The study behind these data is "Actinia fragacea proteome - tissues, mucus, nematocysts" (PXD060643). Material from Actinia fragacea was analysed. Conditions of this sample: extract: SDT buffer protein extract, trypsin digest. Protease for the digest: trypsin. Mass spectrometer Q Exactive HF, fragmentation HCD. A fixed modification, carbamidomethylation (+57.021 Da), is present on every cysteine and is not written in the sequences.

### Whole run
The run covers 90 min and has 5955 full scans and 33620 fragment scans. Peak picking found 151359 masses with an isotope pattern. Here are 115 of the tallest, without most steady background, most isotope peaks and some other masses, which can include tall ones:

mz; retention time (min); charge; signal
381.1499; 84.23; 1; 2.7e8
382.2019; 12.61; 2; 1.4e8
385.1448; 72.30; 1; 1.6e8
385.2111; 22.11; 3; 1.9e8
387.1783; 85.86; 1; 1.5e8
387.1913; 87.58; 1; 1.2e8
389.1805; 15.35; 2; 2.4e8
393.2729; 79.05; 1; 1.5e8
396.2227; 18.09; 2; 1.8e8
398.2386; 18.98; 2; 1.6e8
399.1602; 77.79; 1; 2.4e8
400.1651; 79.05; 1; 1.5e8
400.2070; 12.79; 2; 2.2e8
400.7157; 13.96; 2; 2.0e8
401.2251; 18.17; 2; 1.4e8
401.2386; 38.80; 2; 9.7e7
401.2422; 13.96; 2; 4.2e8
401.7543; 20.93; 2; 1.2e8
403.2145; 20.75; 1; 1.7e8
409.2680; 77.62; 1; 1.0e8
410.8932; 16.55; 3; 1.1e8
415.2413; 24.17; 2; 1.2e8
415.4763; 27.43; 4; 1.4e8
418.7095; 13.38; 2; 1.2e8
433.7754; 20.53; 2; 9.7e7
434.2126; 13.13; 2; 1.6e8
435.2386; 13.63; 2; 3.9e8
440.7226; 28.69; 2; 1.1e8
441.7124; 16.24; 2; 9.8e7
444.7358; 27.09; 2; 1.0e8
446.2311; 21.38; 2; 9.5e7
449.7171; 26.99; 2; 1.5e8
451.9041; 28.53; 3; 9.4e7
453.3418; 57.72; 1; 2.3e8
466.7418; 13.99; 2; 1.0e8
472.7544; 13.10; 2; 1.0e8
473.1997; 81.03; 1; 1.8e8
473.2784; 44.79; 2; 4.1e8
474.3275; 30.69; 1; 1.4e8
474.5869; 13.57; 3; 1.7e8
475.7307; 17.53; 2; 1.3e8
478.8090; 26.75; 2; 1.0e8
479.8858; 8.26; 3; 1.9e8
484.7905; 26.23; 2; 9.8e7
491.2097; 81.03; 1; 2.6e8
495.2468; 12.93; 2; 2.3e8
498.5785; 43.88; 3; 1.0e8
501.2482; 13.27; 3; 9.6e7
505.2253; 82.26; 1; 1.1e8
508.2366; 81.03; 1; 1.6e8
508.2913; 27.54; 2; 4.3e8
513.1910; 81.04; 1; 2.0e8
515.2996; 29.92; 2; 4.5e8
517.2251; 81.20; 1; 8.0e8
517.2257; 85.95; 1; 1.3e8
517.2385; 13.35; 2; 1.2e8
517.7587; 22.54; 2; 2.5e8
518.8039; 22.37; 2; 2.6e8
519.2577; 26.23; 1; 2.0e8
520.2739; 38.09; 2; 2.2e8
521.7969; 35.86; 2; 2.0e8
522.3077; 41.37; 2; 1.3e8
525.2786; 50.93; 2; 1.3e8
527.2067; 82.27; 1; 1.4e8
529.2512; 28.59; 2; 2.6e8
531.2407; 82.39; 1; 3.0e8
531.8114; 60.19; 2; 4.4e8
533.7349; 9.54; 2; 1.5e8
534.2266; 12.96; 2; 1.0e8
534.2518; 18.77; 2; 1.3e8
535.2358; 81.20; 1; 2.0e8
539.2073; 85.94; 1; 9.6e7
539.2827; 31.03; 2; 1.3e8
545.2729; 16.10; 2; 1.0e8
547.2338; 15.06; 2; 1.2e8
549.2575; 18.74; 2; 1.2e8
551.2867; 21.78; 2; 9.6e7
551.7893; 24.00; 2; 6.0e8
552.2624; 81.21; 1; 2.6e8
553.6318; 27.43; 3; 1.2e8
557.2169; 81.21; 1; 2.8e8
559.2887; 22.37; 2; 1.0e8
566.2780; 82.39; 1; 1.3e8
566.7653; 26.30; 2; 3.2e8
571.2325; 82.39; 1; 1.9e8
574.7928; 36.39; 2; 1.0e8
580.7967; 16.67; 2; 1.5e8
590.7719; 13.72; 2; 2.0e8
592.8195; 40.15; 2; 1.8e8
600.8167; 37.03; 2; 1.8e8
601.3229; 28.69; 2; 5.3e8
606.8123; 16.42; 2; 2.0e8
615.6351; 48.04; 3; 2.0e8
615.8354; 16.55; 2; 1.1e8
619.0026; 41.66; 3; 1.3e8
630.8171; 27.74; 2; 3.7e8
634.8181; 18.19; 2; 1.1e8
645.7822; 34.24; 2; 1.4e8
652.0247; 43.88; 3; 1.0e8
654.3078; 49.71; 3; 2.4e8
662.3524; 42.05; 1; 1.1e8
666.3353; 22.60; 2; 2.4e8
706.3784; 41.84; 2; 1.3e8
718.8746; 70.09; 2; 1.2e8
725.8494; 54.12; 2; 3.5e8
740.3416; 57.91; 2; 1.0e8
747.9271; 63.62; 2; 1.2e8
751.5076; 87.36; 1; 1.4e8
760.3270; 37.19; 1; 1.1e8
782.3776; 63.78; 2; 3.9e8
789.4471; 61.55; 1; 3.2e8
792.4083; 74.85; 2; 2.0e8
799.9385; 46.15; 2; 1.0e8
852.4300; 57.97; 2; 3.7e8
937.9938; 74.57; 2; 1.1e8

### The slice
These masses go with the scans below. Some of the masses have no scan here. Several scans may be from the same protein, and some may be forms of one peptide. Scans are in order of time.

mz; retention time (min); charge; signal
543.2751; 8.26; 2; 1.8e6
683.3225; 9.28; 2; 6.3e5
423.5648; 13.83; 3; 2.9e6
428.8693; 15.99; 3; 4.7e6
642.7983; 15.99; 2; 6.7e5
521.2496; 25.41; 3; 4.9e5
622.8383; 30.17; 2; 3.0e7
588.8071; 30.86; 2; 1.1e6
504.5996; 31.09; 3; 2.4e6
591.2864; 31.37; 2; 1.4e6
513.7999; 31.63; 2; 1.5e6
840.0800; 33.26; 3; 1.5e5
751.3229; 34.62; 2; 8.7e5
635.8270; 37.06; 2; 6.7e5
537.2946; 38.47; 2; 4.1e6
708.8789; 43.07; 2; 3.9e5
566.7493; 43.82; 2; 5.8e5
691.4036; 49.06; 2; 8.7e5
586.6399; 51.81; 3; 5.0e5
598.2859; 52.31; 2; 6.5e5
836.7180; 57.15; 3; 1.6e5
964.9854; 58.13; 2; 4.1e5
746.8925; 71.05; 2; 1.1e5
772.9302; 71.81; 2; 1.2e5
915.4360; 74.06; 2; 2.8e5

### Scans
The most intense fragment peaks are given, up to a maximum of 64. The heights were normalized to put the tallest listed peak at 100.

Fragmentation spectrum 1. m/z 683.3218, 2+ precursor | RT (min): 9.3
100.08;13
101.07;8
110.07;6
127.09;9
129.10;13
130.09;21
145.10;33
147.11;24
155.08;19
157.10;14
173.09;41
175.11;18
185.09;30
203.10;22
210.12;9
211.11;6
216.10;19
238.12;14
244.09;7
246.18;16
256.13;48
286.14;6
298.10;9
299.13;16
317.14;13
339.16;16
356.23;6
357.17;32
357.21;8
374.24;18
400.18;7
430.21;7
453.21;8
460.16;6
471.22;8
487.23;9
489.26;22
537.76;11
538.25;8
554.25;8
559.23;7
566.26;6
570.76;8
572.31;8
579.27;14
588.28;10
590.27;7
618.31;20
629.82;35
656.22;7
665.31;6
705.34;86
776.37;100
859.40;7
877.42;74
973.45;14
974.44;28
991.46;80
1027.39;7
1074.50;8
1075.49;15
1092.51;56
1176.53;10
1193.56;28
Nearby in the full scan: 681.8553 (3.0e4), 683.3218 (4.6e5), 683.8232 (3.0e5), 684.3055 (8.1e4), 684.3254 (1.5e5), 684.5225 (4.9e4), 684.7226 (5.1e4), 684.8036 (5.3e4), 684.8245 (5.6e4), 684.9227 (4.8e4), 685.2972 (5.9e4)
Top candidate: ATTNTTASEDQVK
ID confidence: 70%
Alternative assignments: ATNTTTASEDQVK [5%]
Interpreted peaks, taking the likeliest candidate: [(147.11, "y1"), (246.18, "y2"), (374.24, "y3"), (489.26, "y4"), (618.31, "y5"), (705.34, "y6"), (776.37, "y7"), (877.42, "y8"), (1092.51, "y10"), (1193.56, "y11"), (173.09, "b2"), (590.27, "b6"), (129.10, "y1-H2O"), (130.09, "y1-NH3"), (356.23, "y3-H2O"), (357.21, "y3-NH3"), (859.40, "y8-H2O"), (430.21, "y8-H2O^2"), (1074.50, "y10-H2O"), (1075.49, "y10-NH3"), (537.76, "y10-H2O^2"), (538.25, "y10-NH3^2"), (1176.53, "y11-NH3"), (588.28, "y11-H2O^2"), (155.08, "b2-H2O"), (256.13, "b3-H2O"), (471.22, "b5-H2O"), (145.10, "a2"), (175.11, "int(TT-CO)"), (185.09, "int(TT-H2O)"), (203.10, "int(TT)"), (216.10, "int(TN)"), (244.09, "int(DQ)"), (299.13, "int(TTN-H2O)"), (317.14, "int(TTN)"), (460.16, "int(SEDQ)"), (101.07, "immonium Q")]

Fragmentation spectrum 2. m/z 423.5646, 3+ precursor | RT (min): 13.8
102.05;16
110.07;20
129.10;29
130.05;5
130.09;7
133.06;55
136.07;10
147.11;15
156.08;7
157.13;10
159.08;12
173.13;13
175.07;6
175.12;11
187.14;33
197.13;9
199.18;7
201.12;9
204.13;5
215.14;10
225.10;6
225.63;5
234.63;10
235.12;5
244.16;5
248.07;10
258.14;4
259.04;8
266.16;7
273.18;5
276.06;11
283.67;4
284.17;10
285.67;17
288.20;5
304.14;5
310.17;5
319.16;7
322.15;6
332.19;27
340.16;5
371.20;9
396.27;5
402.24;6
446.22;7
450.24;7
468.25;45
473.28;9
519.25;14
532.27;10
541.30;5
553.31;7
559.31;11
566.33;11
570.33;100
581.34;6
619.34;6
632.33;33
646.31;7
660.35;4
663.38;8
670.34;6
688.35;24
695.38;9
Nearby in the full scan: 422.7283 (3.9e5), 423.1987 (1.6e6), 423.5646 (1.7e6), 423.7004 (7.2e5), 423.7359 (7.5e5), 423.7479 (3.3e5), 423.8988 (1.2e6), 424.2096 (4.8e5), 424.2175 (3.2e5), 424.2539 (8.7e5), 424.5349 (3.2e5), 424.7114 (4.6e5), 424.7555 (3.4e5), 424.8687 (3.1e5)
Top candidate: KETSLEIPSHK
ID confidence: 99%
Source protein: 26S proteasome non-ATPase regulatory subunit 8 (LOC116296950, A0A6P8I078, Actinia tenebrosa)
Interpreted peaks: [(147.11, "y1"), (284.17, "y2"), (371.20, "y3"), (468.25, "y4"), (234.63, "y4^2"), (581.34, "y5"), (258.14, "b2"), (446.22, "b4"), (559.31, "b5"), (688.35, "b6"), (129.10, "y1-H2O"), (130.09, "y1-NH3"), (266.16, "y2-H2O"), (450.24, "y4-H2O"), (225.63, "y4-H2O^2"), (541.30, "b5-H2O"), (670.34, "b6-H2O"), (660.35, "a6"), (304.14, "int(PSH-H2O)"), (322.15, "int(PSH)"), (102.05, "immonium E"), (110.07, "immonium H")]

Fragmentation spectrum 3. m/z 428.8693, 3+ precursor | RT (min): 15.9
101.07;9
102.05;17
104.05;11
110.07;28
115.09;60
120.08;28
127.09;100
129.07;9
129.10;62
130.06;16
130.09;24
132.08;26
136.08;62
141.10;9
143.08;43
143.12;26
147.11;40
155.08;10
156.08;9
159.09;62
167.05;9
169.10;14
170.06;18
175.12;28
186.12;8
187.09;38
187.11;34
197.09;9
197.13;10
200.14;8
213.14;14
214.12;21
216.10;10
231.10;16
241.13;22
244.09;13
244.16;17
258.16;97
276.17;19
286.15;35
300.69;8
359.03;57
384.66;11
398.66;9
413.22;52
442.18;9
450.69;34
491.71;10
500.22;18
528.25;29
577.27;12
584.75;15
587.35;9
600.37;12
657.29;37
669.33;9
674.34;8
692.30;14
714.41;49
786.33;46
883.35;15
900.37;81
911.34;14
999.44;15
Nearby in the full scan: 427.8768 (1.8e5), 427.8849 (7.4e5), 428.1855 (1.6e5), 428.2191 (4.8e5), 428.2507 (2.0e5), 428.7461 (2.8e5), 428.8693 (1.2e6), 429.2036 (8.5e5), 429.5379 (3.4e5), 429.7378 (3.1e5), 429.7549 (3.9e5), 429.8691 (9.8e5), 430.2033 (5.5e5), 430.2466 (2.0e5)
Top candidate: VWVNEEDHTR
ID confidence: 99%
Source protein: creatine kinase (LOC116295265, A0A6P8I1Y8, Actinia tenebrosa)
Interpreted peaks: [(175.12, "y1"), (276.17, "y2"), (413.22, "y3"), (528.25, "y4"), (657.29, "y5"), (786.33, "y6"), (900.37, "y7"), (450.69, "y7^2"), (999.44, "y8"), (500.22, "y8^2"), (286.15, "b2"), (384.66, "y6-H2O^2"), (883.35, "y7-NH3"), (442.18, "y7-NH3^2"), (491.71, "y8-NH3^2"), (584.75, "y9-NH3^2"), (258.16, "a2"), (102.05, "immonium E"), (110.07, "immonium H"), (159.09, "immonium W")]

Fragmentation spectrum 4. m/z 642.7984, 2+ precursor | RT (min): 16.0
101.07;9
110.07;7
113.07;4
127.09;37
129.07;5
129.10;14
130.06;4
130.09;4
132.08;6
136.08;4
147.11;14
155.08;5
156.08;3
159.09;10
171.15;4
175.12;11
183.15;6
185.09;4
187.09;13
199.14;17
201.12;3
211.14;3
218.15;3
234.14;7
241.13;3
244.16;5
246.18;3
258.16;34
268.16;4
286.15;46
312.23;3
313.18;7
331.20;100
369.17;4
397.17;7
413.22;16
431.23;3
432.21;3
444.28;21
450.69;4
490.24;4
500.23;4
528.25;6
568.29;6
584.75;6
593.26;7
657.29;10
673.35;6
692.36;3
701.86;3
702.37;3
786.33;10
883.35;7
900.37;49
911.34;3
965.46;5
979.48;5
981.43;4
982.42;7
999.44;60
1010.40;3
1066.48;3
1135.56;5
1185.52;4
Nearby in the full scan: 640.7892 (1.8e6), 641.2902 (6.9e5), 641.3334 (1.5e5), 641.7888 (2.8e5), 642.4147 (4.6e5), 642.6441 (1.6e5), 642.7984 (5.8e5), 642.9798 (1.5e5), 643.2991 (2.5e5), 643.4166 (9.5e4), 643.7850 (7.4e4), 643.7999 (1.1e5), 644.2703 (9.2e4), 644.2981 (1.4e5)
Same neutral mass as scan 3, in a different charge state and at about the same time. The peaks in common include scan 3's y3, y4, y5, y6, y7, y7^2, y8 and y8^2.
Top candidate: VWVNEEDHTR
ID confidence: 99%
Source protein: creatine kinase (LOC116295265, A0A6P8I1Y8, Actinia tenebrosa)
Interpreted peaks: [(175.12, "y1"), (413.22, "y3"), (528.25, "y4"), (657.29, "y5"), (786.33, "y6"), (900.37, "y7"), (450.69, "y7^2"), (999.44, "y8"), (500.23, "y8^2"), (1185.52, "y9"), (593.26, "y9^2"), (286.15, "b2"), (883.35, "y7-NH3"), (981.43, "y8-H2O"), (982.42, "y8-NH3"), (584.75, "y9-NH3^2"), (258.16, "a2"), (110.07, "immonium H"), (159.09, "immonium W")]

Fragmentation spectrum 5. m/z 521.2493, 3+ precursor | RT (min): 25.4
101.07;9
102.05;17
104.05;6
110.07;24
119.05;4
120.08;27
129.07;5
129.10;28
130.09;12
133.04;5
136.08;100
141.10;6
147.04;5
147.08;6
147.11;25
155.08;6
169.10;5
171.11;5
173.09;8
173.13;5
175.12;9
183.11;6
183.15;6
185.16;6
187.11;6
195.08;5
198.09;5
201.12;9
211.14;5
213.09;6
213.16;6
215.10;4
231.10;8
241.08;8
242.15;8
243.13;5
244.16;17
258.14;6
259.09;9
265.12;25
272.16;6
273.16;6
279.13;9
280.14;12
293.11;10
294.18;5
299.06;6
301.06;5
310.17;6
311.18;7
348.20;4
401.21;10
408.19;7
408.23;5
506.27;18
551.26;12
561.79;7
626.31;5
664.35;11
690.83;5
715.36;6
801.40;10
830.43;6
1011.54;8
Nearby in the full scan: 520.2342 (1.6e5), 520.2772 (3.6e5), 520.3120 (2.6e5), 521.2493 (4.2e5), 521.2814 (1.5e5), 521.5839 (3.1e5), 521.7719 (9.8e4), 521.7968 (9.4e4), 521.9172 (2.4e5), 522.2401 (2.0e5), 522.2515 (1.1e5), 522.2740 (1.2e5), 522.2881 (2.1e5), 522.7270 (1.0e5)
Top candidate: YEEEPLHISSTEK
ID confidence: 99%
Source protein: cAMP-dependent protein kinase (LOC116293512, A0A6P8HVZ2, Actinia tenebrosa)
Interpreted peaks: [(147.11, "y1"), (551.26, "y5"), (664.35, "y6"), (801.40, "y7"), (401.21, "y7^2"), (1011.54, "y9"), (506.27, "y9^2"), (293.11, "b2"), (129.10, "y1-H2O"), (130.09, "y1-NH3"), (258.14, "y2-H2O"), (561.79, "y10-H2O^2"), (626.31, "y11-H2O^2"), (690.83, "y12-H2O^2"), (265.12, "a2"), (173.13, "int(IS-CO)"), (183.11, "int(IS-H2O)"), (183.15, "int(PL-CO)"), (201.12, "int(IS)"), (211.14, "int(PL)"), (213.09, "int(TE-H2O)"), (231.10, "int(TE)"), (241.08, "int(EE-H2O)"), (259.09, "int(EE)"), (348.20, "int(PLH)"), (102.05, "immonium E"), (110.07, "immonium H"), (136.08, "immonium Y")]

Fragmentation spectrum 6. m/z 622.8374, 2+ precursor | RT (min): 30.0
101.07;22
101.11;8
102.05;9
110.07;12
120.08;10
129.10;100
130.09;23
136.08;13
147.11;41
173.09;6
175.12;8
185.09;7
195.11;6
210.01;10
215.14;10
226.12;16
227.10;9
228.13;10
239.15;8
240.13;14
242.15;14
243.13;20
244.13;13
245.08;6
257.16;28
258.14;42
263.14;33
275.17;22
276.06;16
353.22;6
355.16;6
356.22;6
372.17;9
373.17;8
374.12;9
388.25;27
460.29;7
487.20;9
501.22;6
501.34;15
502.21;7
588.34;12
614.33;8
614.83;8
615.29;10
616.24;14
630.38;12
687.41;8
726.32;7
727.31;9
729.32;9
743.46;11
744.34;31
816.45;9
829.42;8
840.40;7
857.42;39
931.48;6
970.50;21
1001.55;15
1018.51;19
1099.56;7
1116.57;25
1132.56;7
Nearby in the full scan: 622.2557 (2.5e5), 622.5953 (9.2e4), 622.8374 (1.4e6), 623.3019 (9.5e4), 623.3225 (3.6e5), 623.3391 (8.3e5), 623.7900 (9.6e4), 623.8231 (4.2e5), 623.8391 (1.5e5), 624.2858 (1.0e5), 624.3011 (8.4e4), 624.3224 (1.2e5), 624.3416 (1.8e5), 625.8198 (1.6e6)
Top candidate: (carb)-SLELEEILQK
ID confidence: 80%
Alternative assignments: (carb)-SLEELEILQK [5%]
Source protein: Phospholipase A-2-activating protein-like (LOC116308156, A0A6P8J418, Actinia tenebrosa), if the peptide is right
Interpreted peaks, taking the likeliest candidate: [(147.11, "y1"), (275.17, "y2"), (388.25, "y3"), (501.34, "y4"), (630.38, "y5"), (1001.55, "y8"), (244.13, "b2"), (373.17, "b3"), (615.29, "b5"), (744.34, "b6"), (857.42, "b7"), (970.50, "b8"), (129.10, "y1-H2O"), (130.09, "y1-NH3"), (257.16, "y2-H2O"), (258.14, "y2-NH3"), (226.12, "b2-H2O"), (355.16, "b3-H2O"), (726.32, "b6-H2O"), (829.42, "a7"), (614.33, "parent-NH3^2"), (356.22, "int(LEL)"), (372.17, "int(ELE)"), (501.22, "int(ELEE)"), (101.07, "immonium Q"), (101.11, "immonium K"), (102.05, "immonium E"), (614.83, "parent-NH3^2 M+1")]

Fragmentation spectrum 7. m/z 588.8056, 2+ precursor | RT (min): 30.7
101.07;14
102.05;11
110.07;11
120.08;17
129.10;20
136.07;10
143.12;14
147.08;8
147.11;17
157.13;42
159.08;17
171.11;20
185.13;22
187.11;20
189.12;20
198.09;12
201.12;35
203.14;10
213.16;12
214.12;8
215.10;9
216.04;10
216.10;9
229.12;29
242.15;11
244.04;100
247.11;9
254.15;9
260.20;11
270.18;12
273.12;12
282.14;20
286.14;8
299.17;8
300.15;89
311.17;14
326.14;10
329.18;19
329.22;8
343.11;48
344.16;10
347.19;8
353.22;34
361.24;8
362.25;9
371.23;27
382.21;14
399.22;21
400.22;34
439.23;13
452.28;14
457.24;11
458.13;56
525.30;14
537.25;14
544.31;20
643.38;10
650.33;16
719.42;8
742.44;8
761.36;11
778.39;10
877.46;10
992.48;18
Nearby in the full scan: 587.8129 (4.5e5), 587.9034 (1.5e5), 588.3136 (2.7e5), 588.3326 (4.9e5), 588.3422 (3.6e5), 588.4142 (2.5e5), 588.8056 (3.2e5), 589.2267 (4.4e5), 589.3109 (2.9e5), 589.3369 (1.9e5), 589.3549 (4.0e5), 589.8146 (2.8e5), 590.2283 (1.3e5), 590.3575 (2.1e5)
Top candidate: ALDVQLSDTSK
ID confidence: 99%
Source protein: Pre-mRNA-processing factor 19 (LOC116308026, A0A6P8JCD1, Actinia tenebrosa)
Interpreted peaks: [(147.11, "y1"), (537.25, "y5"), (650.33, "y6"), (778.39, "y7"), (877.46, "y8"), (992.48, "y9"), (185.13, "b2"), (300.15, "b3"), (399.22, "b4"), (129.10, "y1-H2O"), (761.36, "y7-NH3"), (282.14, "b3-H2O"), (157.13, "a2"), (371.23, "a4"), (311.17, "int(QLS-H2O)"), (329.18, "int(QLS)"), (101.07, "immonium Q")]

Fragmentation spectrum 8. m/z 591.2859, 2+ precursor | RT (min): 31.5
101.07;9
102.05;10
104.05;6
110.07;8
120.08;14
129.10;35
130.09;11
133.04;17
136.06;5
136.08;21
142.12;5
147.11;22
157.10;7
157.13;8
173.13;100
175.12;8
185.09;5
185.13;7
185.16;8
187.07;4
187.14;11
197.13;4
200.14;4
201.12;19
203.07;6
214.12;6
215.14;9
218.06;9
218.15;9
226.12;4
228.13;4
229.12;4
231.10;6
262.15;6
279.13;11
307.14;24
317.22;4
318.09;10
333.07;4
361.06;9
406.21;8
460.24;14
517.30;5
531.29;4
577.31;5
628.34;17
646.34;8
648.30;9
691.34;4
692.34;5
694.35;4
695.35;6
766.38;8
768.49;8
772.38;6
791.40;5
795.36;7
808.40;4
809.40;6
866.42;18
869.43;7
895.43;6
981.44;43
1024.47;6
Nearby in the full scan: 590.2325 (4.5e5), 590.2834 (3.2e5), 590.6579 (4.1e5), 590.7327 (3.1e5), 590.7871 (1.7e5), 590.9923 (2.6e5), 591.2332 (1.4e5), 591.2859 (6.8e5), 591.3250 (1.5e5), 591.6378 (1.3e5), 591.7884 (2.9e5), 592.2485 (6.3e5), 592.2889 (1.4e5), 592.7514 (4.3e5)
Top candidate: SIDGYEEQLK
ID confidence: 98%
Source protein: cAMP-dependent protein kinase type II regulatory subunit (LOC116305393, A0A6P8IVX7, Actinia tenebrosa)
Interpreted peaks: [(147.11, "y1"), (517.30, "y4"), (646.34, "y5"), (809.40, "y6"), (866.42, "y7"), (981.44, "y8"), (201.12, "b2"), (129.10, "y1-H2O"), (130.09, "y1-NH3"), (791.40, "y6-H2O"), (173.13, "a2"), (101.07, "immonium Q"), (102.05, "immonium E"), (136.08, "immonium Y")]

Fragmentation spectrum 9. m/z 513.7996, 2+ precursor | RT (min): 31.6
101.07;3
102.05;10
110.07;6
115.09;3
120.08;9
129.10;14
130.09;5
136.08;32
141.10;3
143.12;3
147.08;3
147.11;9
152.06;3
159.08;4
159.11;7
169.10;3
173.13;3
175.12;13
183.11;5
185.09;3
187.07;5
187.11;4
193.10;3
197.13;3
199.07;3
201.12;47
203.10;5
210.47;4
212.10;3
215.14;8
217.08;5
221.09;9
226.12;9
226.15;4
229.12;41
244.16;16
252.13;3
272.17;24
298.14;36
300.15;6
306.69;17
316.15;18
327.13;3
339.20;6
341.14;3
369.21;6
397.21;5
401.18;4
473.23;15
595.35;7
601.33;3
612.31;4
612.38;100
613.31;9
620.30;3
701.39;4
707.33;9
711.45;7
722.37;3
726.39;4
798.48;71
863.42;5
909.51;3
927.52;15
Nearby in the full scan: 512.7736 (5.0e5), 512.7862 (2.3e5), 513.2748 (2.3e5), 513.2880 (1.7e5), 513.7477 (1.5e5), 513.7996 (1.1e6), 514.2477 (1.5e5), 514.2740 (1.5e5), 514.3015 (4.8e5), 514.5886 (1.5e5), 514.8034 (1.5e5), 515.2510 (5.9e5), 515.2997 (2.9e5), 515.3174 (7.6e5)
Top candidate: VESVPQIVR
ID confidence: 99%
Source protein: 39S ribosomal protein L12, mitochondrial-like (LOC116304913, A0A6P8IX02, Actinia tenebrosa)
Interpreted peaks: [(175.12, "y1"), (612.38, "y5"), (306.69, "y5^2"), (711.45, "y6"), (798.48, "y7"), (927.52, "y8"), (229.12, "b2"), (316.15, "b3"), (595.35, "y5-NH3"), (909.51, "y8-H2O"), (298.14, "b3-H2O"), (397.21, "b4-H2O"), (201.12, "a2"), (159.11, "int(SV-CO)"), (169.10, "int(SV-H2O)"), (187.11, "int(SV)"), (197.13, "int(VP)"), (199.07, "int(ES-H2O)"), (217.08, "int(ES)"), (226.12, "int(PQ)"), (339.20, "int(PQI)"), (101.07, "immonium Q"), (102.05, "immonium E")]

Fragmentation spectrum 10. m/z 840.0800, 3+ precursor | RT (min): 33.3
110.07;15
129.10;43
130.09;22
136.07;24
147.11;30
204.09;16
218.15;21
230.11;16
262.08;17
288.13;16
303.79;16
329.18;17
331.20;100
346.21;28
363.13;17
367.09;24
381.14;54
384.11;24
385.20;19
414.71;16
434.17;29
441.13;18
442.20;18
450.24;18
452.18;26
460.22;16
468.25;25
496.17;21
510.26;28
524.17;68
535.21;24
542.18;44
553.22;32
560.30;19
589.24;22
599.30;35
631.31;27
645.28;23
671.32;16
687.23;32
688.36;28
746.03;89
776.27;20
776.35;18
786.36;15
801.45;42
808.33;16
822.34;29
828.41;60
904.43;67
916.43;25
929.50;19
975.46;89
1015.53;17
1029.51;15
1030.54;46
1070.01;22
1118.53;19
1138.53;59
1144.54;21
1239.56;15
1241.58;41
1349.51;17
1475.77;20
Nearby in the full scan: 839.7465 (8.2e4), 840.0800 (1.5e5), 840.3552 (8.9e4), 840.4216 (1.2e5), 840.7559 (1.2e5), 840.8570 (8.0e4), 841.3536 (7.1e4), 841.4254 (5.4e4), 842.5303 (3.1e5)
Top candidate: KETSLEIPSHKM(ox)TQ(deam)HMLEYAK
ID confidence: 35%
Alternative assignments: KETSLEIPSHKMTQHM(ox)LEYAK with an M+1 precursor [10%]; KETSLEIPSHKM(ox)TQHMLEYAK with an M+1 precursor [10%]
Source protein: 26S proteasome non-ATPase regulatory subunit 8 (LOC116296950, A0A6P8I078, Actinia tenebrosa), if the peptide is right
Interpreted peaks, taking the likeliest candidate: [(147.11, "y1"), (218.15, "y2"), (510.26, "y4"), (688.36, "b6"), (801.45, "b7"), (129.10, "y1-H2O"), (130.09, "y1-NH3"), (671.32, "b6-NH3"), (331.20, "a3"), (110.07, "immonium H"), (136.07, "immonium Y")]

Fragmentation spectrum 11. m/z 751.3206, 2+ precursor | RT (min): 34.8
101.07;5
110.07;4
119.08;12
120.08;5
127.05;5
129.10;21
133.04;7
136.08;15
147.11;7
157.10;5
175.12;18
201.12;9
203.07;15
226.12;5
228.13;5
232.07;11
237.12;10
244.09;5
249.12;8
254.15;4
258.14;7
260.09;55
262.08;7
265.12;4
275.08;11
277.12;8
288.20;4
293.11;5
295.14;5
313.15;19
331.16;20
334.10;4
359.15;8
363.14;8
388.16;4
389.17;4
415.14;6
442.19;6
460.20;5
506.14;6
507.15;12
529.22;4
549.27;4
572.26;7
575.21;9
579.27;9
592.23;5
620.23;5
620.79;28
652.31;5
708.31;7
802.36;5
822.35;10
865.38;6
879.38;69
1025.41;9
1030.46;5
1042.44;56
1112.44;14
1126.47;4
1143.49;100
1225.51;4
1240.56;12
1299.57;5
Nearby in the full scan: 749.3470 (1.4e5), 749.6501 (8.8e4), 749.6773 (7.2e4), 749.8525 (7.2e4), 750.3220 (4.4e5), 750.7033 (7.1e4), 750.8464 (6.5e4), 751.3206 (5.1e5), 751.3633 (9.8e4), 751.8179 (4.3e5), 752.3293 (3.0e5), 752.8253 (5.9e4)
Top candidate: EFLSCSNDCTIR
ID confidence: 90%
Source protein: Phospholipase A-2-activating protein-like (LOC116308156, A0A6P8J418, Actinia tenebrosa)
Interpreted peaks: [(175.12, "y1"), (288.20, "y2"), (549.27, "y4"), (865.38, "y7"), (1025.41, "y8"), (1112.44, "y9"), (1225.51, "y10"), (277.12, "b2"), (249.12, "a2"), (120.08, "immonium F"), (133.04, "immonium C(cam)")]

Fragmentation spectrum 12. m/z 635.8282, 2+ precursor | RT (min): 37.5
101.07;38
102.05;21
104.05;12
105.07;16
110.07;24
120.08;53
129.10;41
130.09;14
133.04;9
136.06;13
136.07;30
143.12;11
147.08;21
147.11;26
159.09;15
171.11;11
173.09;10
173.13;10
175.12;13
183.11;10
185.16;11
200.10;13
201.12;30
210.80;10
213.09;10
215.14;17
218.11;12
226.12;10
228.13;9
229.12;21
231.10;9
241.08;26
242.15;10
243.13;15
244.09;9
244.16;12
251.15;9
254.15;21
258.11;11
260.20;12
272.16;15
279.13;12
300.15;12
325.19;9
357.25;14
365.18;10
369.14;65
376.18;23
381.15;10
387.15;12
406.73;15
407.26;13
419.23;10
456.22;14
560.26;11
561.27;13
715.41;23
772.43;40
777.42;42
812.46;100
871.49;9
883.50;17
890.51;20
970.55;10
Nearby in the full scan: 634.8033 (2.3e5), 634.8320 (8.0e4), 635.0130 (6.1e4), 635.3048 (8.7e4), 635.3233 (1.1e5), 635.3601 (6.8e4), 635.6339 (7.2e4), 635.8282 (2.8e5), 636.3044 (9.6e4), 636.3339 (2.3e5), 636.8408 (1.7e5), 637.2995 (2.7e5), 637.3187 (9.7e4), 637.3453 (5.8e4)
Top candidate: EEQAPPNFPIK with an M+1 precursor
ID confidence: 99%
Source protein: non-specific serine/threonine protein kinase (LOC116300045, A0A6P8IBI6, Actinia tenebrosa)
Interpreted peaks: [(147.11, "y1"), (260.20, "y2"), (357.25, "y3"), (715.41, "y6"), (812.46, "y7"), (406.73, "y7^2"), (883.50, "y8"), (387.15, "b3"), (129.10, "y1-H2O"), (130.09, "y1-NH3"), (241.08, "b2-H2O"), (369.14, "b3-H2O"), (102.05, "a1"), (231.10, "a2"), (456.22, "int(PPNF)"), (101.07, "immonium Q"), (120.08, "immonium F")]

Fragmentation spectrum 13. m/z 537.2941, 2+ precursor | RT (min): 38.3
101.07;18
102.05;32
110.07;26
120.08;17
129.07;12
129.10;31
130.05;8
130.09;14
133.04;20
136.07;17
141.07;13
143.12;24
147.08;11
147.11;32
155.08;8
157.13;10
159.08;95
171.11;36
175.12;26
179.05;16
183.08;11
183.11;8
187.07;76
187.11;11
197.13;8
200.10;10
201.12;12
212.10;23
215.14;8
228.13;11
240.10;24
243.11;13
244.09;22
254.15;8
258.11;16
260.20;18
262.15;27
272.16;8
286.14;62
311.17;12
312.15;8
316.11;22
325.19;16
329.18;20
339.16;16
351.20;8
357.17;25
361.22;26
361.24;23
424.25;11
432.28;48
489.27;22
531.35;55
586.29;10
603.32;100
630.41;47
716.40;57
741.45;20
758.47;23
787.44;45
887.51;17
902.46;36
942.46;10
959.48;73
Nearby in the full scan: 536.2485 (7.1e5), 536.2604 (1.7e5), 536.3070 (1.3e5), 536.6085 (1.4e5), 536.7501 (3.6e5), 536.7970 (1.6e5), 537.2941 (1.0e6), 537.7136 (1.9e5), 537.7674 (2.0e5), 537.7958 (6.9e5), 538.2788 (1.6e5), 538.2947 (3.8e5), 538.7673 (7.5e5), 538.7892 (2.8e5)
Top candidate: DAEQVVATLK
ID confidence: 99%
Source protein: Pre-mRNA-processing factor 19 (LOC116308026, A0A6P8JCD1, Actinia tenebrosa)
Interpreted peaks: [(147.11, "y1"), (260.20, "y2"), (361.24, "y3"), (432.28, "y4"), (531.35, "y5"), (630.41, "y6"), (758.47, "y7"), (887.51, "y8"), (187.07, "b2"), (316.11, "b3"), (129.10, "y1-H2O"), (130.09, "y1-NH3"), (741.45, "y7-NH3"), (159.08, "a2"), (254.15, "int(VAT-H2O)"), (272.16, "int(VAT)"), (339.16, "int(EQV-H2O)"), (357.17, "int(EQV)"), (101.07, "immonium Q"), (102.05, "immonium E")]

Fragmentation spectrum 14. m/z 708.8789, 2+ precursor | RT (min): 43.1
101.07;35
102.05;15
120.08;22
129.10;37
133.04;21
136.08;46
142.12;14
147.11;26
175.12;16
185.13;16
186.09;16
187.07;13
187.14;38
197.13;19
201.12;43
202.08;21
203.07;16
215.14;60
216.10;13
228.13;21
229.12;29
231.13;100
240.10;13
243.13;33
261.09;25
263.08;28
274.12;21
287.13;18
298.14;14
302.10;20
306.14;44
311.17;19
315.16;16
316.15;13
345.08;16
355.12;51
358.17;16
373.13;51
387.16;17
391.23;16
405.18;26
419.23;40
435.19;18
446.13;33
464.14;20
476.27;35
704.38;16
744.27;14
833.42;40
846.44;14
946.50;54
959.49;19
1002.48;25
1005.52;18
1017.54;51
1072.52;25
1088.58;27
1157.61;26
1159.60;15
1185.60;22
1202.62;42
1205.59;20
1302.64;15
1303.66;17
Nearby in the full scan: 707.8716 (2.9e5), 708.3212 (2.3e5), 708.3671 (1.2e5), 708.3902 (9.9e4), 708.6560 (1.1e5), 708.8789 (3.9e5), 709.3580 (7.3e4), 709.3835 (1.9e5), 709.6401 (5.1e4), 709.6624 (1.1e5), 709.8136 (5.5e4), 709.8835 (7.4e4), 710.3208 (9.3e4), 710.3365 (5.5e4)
Top candidate: ITNAALEEVSLEK
ID confidence: 99%
Source protein: Uncharacterized protein LOC116299189 (LOC116299189, A0A6P8ICU6, Actinia tenebrosa)
Interpreted peaks: [(147.11, "y1"), (476.27, "y4"), (704.38, "y6"), (833.42, "y7"), (946.50, "y8"), (1017.54, "y9"), (1088.58, "y10"), (1202.62, "y11"), (1303.66, "y12"), (215.14, "b2"), (129.10, "y1-H2O"), (1185.60, "y11-NH3"), (197.13, "b2-H2O"), (311.17, "b3-H2O"), (187.14, "a2"), (287.13, "int(TNA)"), (298.14, "int(EVS-H2O)"), (316.15, "int(EVS)"), (358.17, "int(TNAA)"), (102.05, "immonium E")]

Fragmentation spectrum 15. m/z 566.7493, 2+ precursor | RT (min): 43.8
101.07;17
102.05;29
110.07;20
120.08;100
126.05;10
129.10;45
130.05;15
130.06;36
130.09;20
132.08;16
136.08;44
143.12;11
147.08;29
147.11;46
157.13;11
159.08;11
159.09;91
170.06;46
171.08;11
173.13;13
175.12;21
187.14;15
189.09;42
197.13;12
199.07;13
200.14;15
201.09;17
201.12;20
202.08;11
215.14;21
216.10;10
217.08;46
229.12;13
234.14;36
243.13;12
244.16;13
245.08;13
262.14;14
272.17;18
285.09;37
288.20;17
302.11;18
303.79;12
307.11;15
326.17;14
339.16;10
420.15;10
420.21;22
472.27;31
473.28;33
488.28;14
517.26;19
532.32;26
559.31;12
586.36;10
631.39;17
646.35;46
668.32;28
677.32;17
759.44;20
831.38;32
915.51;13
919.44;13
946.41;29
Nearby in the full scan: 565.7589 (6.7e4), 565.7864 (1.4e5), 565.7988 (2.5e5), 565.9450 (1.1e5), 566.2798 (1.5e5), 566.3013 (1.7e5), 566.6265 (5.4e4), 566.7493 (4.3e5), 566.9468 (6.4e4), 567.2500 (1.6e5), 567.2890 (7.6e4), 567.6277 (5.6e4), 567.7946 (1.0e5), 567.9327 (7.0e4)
Top candidate: WDYTFGESK
ID confidence: 99%
Source protein: Actin-related protein 2 (LOC116289565, A0A6P8HB76, Actinia tenebrosa)
Interpreted peaks: [(147.11, "y1"), (234.14, "y2"), (420.21, "y4"), (668.32, "y6"), (831.38, "y7"), (946.41, "y8"), (302.11, "b2"), (129.10, "y1-H2O"), (130.09, "y1-NH3"), (102.05, "immonium E"), (120.08, "immonium F"), (136.08, "immonium Y"), (159.09, "immonium W")]

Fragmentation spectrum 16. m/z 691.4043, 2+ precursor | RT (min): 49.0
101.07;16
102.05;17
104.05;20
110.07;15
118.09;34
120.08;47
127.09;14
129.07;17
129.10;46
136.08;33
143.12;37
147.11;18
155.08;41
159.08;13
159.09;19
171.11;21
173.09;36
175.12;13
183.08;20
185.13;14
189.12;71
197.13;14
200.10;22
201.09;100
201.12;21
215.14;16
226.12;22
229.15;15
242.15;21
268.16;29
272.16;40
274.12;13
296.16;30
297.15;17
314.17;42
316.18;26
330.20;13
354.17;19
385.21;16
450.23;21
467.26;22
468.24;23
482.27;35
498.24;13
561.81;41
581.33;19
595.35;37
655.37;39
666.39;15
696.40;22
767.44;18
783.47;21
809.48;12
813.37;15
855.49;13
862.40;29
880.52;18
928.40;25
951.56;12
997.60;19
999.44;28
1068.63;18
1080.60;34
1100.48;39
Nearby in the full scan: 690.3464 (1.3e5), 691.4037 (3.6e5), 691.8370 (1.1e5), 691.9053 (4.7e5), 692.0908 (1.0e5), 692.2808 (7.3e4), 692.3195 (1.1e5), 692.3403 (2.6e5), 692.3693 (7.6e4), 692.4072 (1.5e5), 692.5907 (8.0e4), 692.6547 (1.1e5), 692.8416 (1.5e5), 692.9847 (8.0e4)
Top candidate: EALATLKPQAGIAV
ID confidence: 99%
Source protein: Pre-mRNA-processing factor 19 (LOC116308026, A0A6P8JCD1, Actinia tenebrosa)
Interpreted peaks: [(118.09, "y1"), (189.12, "y2"), (655.37, "y7"), (783.47, "y8"), (997.60, "y10"), (1068.63, "y11"), (201.09, "b2"), (314.17, "b3"), (385.21, "b4"), (1080.60, "b11"), (171.11, "y2-H2O"), (183.08, "b2-H2O"), (296.16, "b3-H2O"), (468.24, "b5-H2O"), (581.33, "b6-H2O"), (102.05, "a1"), (173.09, "a2"), (242.15, "int(AGI)"), (297.15, "int(PQA)"), (354.17, "int(PQAG)"), (467.26, "int(PQAGI)"), (101.07, "immonium Q")]

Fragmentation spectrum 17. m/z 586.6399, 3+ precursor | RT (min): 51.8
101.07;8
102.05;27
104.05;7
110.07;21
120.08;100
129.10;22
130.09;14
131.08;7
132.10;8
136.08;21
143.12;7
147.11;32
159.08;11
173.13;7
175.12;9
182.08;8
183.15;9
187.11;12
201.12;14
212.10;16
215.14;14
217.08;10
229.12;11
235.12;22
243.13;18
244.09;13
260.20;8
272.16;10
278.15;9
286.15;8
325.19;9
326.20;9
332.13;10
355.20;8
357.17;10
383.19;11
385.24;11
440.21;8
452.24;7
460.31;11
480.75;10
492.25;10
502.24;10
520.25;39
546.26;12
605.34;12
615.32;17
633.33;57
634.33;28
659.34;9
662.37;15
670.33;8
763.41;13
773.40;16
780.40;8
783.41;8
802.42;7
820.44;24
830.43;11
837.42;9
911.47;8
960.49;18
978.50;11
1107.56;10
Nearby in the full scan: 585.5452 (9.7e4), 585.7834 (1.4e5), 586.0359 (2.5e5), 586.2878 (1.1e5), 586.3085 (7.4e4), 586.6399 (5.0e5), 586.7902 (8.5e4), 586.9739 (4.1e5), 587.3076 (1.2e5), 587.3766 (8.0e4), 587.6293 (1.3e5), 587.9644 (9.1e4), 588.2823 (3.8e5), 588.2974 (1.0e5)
Top candidate: HPDGLIFGTGTSDSLIK
ID confidence: 99%
Source protein: Pre-mRNA-processing factor 19 (LOC116308026, A0A6P8JCD1, Actinia tenebrosa)
Interpreted peaks: [(147.11, "y1"), (260.20, "y2"), (460.31, "y4"), (662.37, "y6"), (763.41, "y7"), (820.44, "y8"), (978.50, "y10"), (235.12, "b2"), (520.25, "b5"), (633.33, "b6"), (780.40, "b7"), (837.42, "b8"), (129.10, "y1-H2O"), (130.09, "y1-NH3"), (802.42, "y8-H2O"), (452.24, "y9-H2O^2"), (960.49, "y10-H2O"), (480.75, "y10-H2O^2"), (1107.56, "y11-H2O"), (332.13, "b3-H2O"), (502.24, "b5-H2O"), (615.32, "b6-H2O"), (492.25, "a5"), (605.34, "a6"), (131.08, "int(GT-CO)"), (159.08, "int(GT)"), (173.13, "int(SL-CO)"), (201.12, "int(SL)"), (383.19, "int(PDGL)"), (110.07, "immonium H"), (120.08, "immonium F")]

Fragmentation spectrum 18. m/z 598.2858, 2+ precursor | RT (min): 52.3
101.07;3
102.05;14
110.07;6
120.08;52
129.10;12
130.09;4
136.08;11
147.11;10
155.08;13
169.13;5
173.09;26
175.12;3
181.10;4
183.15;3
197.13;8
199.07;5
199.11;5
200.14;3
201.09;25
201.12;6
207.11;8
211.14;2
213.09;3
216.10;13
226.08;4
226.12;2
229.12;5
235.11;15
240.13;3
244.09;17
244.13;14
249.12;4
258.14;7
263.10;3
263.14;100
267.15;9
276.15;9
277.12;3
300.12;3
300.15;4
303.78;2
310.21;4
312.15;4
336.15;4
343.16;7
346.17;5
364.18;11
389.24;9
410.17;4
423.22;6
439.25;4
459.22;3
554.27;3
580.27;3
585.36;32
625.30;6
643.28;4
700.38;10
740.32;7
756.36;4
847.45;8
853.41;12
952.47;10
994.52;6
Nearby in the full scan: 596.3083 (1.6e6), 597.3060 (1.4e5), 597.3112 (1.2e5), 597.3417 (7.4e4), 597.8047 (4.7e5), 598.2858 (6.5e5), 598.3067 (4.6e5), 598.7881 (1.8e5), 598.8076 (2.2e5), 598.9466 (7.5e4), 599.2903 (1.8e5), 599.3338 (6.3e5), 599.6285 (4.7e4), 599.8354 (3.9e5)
Top candidate: NEVLDAMFEK
ID confidence: 99%
Source protein: cAMP-dependent protein kinase type II regulatory subunit (LOC116305393, A0A6P8IVX7, Actinia tenebrosa)
Interpreted peaks: [(147.11, "y1"), (276.15, "y2"), (423.22, "y3"), (554.27, "y4"), (625.30, "y5"), (740.32, "y6"), (853.41, "y7"), (952.47, "y8"), (244.09, "b2"), (343.16, "b3"), (129.10, "y1-H2O"), (130.09, "y1-NH3"), (258.14, "y2-H2O"), (226.08, "b2-H2O"), (216.10, "a2"), (300.15, "int(LDA)"), (102.05, "immonium E"), (120.08, "immonium F")]

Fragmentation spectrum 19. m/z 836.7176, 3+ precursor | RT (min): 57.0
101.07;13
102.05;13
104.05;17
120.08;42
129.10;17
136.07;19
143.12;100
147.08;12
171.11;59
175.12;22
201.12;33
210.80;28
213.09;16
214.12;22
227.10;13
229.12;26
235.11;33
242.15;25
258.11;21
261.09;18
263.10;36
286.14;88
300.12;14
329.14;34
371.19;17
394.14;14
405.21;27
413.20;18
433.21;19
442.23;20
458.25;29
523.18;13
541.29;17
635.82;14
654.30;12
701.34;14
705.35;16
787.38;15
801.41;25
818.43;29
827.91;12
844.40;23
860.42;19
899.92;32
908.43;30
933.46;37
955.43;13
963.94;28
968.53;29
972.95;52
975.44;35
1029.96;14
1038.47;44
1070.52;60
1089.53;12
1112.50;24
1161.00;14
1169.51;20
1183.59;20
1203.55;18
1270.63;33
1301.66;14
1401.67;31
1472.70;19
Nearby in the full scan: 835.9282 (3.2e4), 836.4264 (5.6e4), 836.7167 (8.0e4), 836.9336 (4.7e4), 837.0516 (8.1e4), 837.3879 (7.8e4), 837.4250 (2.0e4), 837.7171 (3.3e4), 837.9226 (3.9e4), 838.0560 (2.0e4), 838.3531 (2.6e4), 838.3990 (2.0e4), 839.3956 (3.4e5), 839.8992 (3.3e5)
Top candidate: AVDFMEQNTAMSLHDINSEVTR
ID confidence: 99%
Source protein: Uncharacterized protein LOC116308747 (LOC116308747, A0A6P8J5U4, Actinia tenebrosa)
Interpreted peaks: [(175.12, "y1"), (705.35, "y6"), (818.43, "y7"), (933.46, "y8"), (1070.52, "y9"), (1183.59, "y10"), (1270.63, "y11"), (635.82, "y11^2"), (1401.67, "y12"), (701.34, "y12^2"), (1472.70, "y13"), (787.38, "y14^2"), (844.40, "y15^2"), (908.43, "y16^2"), (972.95, "y17^2"), (1038.47, "y18^2"), (1169.51, "y20^2"), (171.11, "b2"), (286.14, "b3"), (433.21, "b4"), (801.41, "y7-NH3"), (899.92, "y16-NH3^2"), (963.94, "y17-H2O^2"), (1029.96, "y18-NH3^2"), (1161.00, "y20-NH3^2"), (143.12, "a2"), (405.21, "a4"), (201.12, "int(SL)"), (229.12, "int(DI)"), (235.11, "int(DF-CO)"), (258.11, "int(EQ)"), (261.09, "int(ME)"), (263.10, "int(DF)"), (394.14, "int(DFM)"), (523.18, "int(DFME)"), (101.07, "immonium Q"), (102.05, "immonium E"), (104.05, "immonium M"), (120.08, "immonium F")]

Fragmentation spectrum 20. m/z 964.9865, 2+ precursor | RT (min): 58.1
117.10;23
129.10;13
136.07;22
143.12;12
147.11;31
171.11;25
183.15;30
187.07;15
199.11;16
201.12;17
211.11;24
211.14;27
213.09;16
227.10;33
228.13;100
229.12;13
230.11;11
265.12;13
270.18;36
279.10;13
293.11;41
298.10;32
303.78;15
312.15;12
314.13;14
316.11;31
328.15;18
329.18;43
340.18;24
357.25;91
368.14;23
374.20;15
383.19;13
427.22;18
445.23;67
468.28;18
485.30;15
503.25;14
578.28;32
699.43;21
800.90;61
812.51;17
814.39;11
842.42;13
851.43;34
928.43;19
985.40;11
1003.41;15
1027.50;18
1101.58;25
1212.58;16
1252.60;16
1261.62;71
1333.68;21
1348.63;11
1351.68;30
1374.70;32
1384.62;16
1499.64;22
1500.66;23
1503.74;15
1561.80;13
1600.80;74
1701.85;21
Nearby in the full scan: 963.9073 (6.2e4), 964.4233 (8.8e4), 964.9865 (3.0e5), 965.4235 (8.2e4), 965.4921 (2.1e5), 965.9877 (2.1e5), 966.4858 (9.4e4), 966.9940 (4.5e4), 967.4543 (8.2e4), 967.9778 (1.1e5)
Top candidate: VQTPEICCELTLQPIK
ID confidence: 99%
Source protein: Uroporphyrinogen decarboxylase (LOC116294833, A0A6P8HPR4, Actinia tenebrosa)
Interpreted peaks: [(147.11, "y1"), (357.25, "y3"), (485.30, "y4"), (699.43, "y6"), (812.51, "y7"), (1101.58, "y9"), (1261.62, "y10"), (1374.70, "y11"), (1503.74, "y12"), (1600.80, "y13"), (800.90, "y13^2"), (1701.85, "y14"), (851.43, "y14^2"), (228.13, "b2"), (329.18, "b3"), (129.10, "y1-H2O"), (468.28, "y4-NH3"), (842.42, "y14-H2O^2"), (211.11, "b2-NH3"), (312.15, "b3-NH3"), (171.11, "int(TP-CO)"), (183.15, "int(PI-CO)"), (199.11, "int(TP)"), (211.14, "int(PI)"), (227.10, "int(PE)"), (230.11, "int(QT)"), (328.15, "int(TPE)"), (340.18, "int(PEI)")]

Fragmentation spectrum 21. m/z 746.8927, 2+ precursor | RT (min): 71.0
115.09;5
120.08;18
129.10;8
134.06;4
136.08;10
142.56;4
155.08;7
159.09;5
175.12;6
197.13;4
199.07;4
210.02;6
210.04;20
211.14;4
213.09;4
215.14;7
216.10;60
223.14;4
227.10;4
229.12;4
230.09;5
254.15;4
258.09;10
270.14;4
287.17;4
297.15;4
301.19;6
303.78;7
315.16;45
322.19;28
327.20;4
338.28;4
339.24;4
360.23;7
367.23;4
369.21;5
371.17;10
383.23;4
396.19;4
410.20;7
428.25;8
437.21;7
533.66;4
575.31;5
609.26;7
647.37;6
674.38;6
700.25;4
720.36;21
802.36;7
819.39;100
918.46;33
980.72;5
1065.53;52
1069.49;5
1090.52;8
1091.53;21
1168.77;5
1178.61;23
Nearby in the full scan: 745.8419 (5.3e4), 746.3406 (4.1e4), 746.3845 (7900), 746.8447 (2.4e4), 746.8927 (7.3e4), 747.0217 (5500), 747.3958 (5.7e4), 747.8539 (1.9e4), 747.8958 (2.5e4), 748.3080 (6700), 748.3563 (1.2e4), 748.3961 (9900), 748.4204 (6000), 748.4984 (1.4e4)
Top candidate: TNVLFVPLGDDFR
ID confidence: 99%
Source protein: Alpha-mannosidase (LOC116299384, A0A6P8I7D4, Actinia tenebrosa)
Interpreted peaks: [(175.12, "y1"), (322.19, "y2"), (437.21, "y3"), (609.26, "y5"), (819.39, "y7"), (410.20, "y7^2"), (918.46, "y8"), (1065.53, "y9"), (1178.61, "y10"), (216.10, "b2"), (315.16, "b3"), (428.25, "b4"), (575.31, "b5"), (674.38, "b6"), (802.36, "y7-NH3"), (199.07, "b2-NH3"), (297.15, "b3-H2O"), (287.17, "a3"), (197.13, "int(VP)"), (211.14, "int(PL)"), (327.20, "int(NVL)"), (360.23, "int(VLF)"), (367.23, "int(VPLG)"), (120.08, "immonium F")]

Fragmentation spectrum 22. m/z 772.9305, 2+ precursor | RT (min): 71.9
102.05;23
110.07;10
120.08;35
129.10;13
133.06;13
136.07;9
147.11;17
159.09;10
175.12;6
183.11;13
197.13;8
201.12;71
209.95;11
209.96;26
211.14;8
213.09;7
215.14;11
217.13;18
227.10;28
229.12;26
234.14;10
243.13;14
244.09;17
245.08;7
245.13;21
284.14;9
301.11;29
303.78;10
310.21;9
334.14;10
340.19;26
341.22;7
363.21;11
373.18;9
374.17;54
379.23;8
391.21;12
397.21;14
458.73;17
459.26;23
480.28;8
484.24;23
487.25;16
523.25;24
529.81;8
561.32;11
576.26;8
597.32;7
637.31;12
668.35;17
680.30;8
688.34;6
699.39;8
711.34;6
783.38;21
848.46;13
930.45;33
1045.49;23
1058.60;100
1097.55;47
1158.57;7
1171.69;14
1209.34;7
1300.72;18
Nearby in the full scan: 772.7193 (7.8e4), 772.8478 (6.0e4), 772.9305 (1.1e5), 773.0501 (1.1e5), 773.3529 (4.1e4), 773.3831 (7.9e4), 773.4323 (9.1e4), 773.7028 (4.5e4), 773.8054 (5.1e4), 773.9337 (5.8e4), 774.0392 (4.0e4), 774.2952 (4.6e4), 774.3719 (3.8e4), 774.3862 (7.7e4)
Top candidate: FPELPLSTVLTAEK
ID confidence: 99%
Source protein: Uncharacterized protein LOC116307054 (LOC116307054, A0A6P8J7C7, Actinia tenebrosa)
Interpreted peaks: [(147.11, "y1"), (561.32, "y5"), (848.46, "y8"), (1058.60, "y10"), (529.81, "y10^2"), (1171.69, "y11"), (1300.72, "y12"), (699.39, "y13^2"), (245.13, "b2"), (374.17, "b3"), (487.25, "b4"), (129.10, "y1-H2O"), (217.13, "a2"), (459.26, "a4"), (340.19, "int(PEL)"), (102.05, "immonium E"), (120.08, "immonium F")]

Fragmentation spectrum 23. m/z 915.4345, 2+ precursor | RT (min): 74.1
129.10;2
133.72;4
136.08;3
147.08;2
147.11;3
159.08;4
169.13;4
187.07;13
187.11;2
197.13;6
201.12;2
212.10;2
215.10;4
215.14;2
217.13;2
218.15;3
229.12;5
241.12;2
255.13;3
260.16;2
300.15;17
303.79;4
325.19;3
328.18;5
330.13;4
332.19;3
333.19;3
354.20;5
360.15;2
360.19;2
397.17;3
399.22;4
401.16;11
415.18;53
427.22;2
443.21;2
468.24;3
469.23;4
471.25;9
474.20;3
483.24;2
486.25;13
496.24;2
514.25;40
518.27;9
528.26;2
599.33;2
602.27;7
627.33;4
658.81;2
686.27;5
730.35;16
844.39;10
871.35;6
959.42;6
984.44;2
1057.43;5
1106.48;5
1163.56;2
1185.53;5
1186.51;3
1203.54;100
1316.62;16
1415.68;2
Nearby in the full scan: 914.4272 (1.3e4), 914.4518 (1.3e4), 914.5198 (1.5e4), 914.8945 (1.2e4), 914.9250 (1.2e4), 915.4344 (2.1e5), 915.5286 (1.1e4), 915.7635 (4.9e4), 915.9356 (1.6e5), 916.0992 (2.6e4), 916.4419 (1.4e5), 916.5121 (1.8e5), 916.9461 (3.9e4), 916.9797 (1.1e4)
Top candidate: DALDVIPFDNPDGGAWK
ID confidence: 99%
Source protein: Alpha-mannosidase (LOC116299384, A0A6P8I7D4, Actinia tenebrosa)
Interpreted peaks: [(147.11, "y1"), (333.19, "y2"), (518.27, "y5"), (730.35, "y7"), (844.39, "y8"), (959.42, "y9"), (1106.48, "y10"), (1203.54, "y11"), (602.27, "y11^2"), (1316.62, "y12"), (658.81, "y12^2"), (1415.68, "y13"), (187.07, "b2"), (300.15, "b3"), (415.18, "b4"), (514.25, "b5"), (627.33, "b6"), (129.10, "y1-H2O"), (1185.53, "y11-H2O"), (1186.51, "y11-NH3"), (397.17, "b4-H2O"), (496.24, "b5-H2O"), (159.08, "a2"), (486.25, "a5"), (599.33, "a6"), (187.11, "int(DV-CO)"), (201.12, "int(LD-CO)"), (212.10, "int(NP)"), (215.10, "int(DV)"), (229.12, "int(LD)"), (328.18, "int(LDV)"), (360.15, "int(PFD)"), (399.22, "int(ALDV)"), (474.20, "int(PFDN)"), (686.27, "int(PFDNPD)")]

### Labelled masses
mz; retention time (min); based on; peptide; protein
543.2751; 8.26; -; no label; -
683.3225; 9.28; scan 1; ATTNTTASEDQVK (uncertain); -
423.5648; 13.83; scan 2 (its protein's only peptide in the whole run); KETSLEIPSHK; 26S proteasome non-ATPase regulatory subunit 8 (A0A6P8I078) (rests on one peptide)
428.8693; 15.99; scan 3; VWVNEEDHTR; creatine kinase (A0A6P8I1Y8)
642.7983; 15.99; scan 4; VWVNEEDHTR; creatine kinase (A0A6P8I1Y8)
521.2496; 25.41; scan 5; YEEEPLHISSTEK; cAMP-dependent protein kinase (A0A6P8HVZ2)
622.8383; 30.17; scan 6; (carb)-SLELEEILQK (uncertain); Phospholipase A-2-activating protein-like (A0A6P8J418), if the peptide is right
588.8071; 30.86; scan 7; ALDVQLSDTSK; Pre-mRNA-processing factor 19 (A0A6P8JCD1)
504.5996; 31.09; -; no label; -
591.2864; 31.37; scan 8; SIDGYEEQLK; cAMP-dependent protein kinase type II regulatory subunit (A0A6P8IVX7)
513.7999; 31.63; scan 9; VESVPQIVR; 39S ribosomal protein L12, mitochondrial-like (A0A6P8IX02)
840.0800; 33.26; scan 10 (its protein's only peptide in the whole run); KETSLEIPSHKM(ox)TQ(deam)HMLEYAK (only a guess); 26S proteasome non-ATPase regulatory subunit 8 (A0A6P8I078), if the peptide is right (rests on one peptide)
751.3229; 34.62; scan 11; EFLSCSNDCTIR; Phospholipase A-2-activating protein-like (A0A6P8J418)
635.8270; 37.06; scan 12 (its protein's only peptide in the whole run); EEQAPPNFPIK with an M+1 precursor; non-specific serine/threonine protein kinase (A0A6P8IBI6) (rests on one peptide)
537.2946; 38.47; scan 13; DAEQVVATLK; Pre-mRNA-processing factor 19 (A0A6P8JCD1)
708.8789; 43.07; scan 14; ITNAALEEVSLEK; Uncharacterized protein LOC116299189 (A0A6P8ICU6)
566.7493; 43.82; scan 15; WDYTFGESK; Actin-related protein 2 (A0A6P8HB76)
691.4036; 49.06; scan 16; EALATLKPQAGIAV; Pre-mRNA-processing factor 19 (A0A6P8JCD1)
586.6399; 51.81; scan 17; HPDGLIFGTGTSDSLIK; Pre-mRNA-processing factor 19 (A0A6P8JCD1)
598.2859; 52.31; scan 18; NEVLDAMFEK; cAMP-dependent protein kinase type II regulatory subunit (A0A6P8IVX7)
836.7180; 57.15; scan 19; AVDFMEQNTAMSLHDINSEVTR; Uncharacterized protein LOC116308747 (A0A6P8J5U4)
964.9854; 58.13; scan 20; VQTPEICCELTLQPIK; Uroporphyrinogen decarboxylase (A0A6P8HPR4)
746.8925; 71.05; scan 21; TNVLFVPLGDDFR; Alpha-mannosidase (A0A6P8I7D4)
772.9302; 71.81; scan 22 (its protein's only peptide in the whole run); FPELPLSTVLTAEK; Uncharacterized protein LOC116307054 (A0A6P8J7C7) (rests on one peptide)
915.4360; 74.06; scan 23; DALDVIPFDNPDGGAWK; Alpha-mannosidase (A0A6P8I7D4)

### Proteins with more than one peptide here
- Scans 7, 13, 16 and 17: 4 peptides of Pre-mRNA-processing factor 19 (LOC116308026, A0A6P8JCD1, Actinia tenebrosa). These scans cover residues 234-247, 335-345, 361-370 and 469-485 of its 614 residues.
- Scans 8 and 18: 2 peptides of cAMP-dependent protein kinase type II regulatory subunit (LOC116305393, A0A6P8IVX7, Actinia tenebrosa). These scans cover residues 141-150 and 368-377 of its 387 residues.
- Scans 21 and 23: 2 peptides of Alpha-mannosidase (LOC116299384, A0A6P8I7D4, Actinia tenebrosa). These scans cover residues 163-179 and 448-460 of its 1182 residues.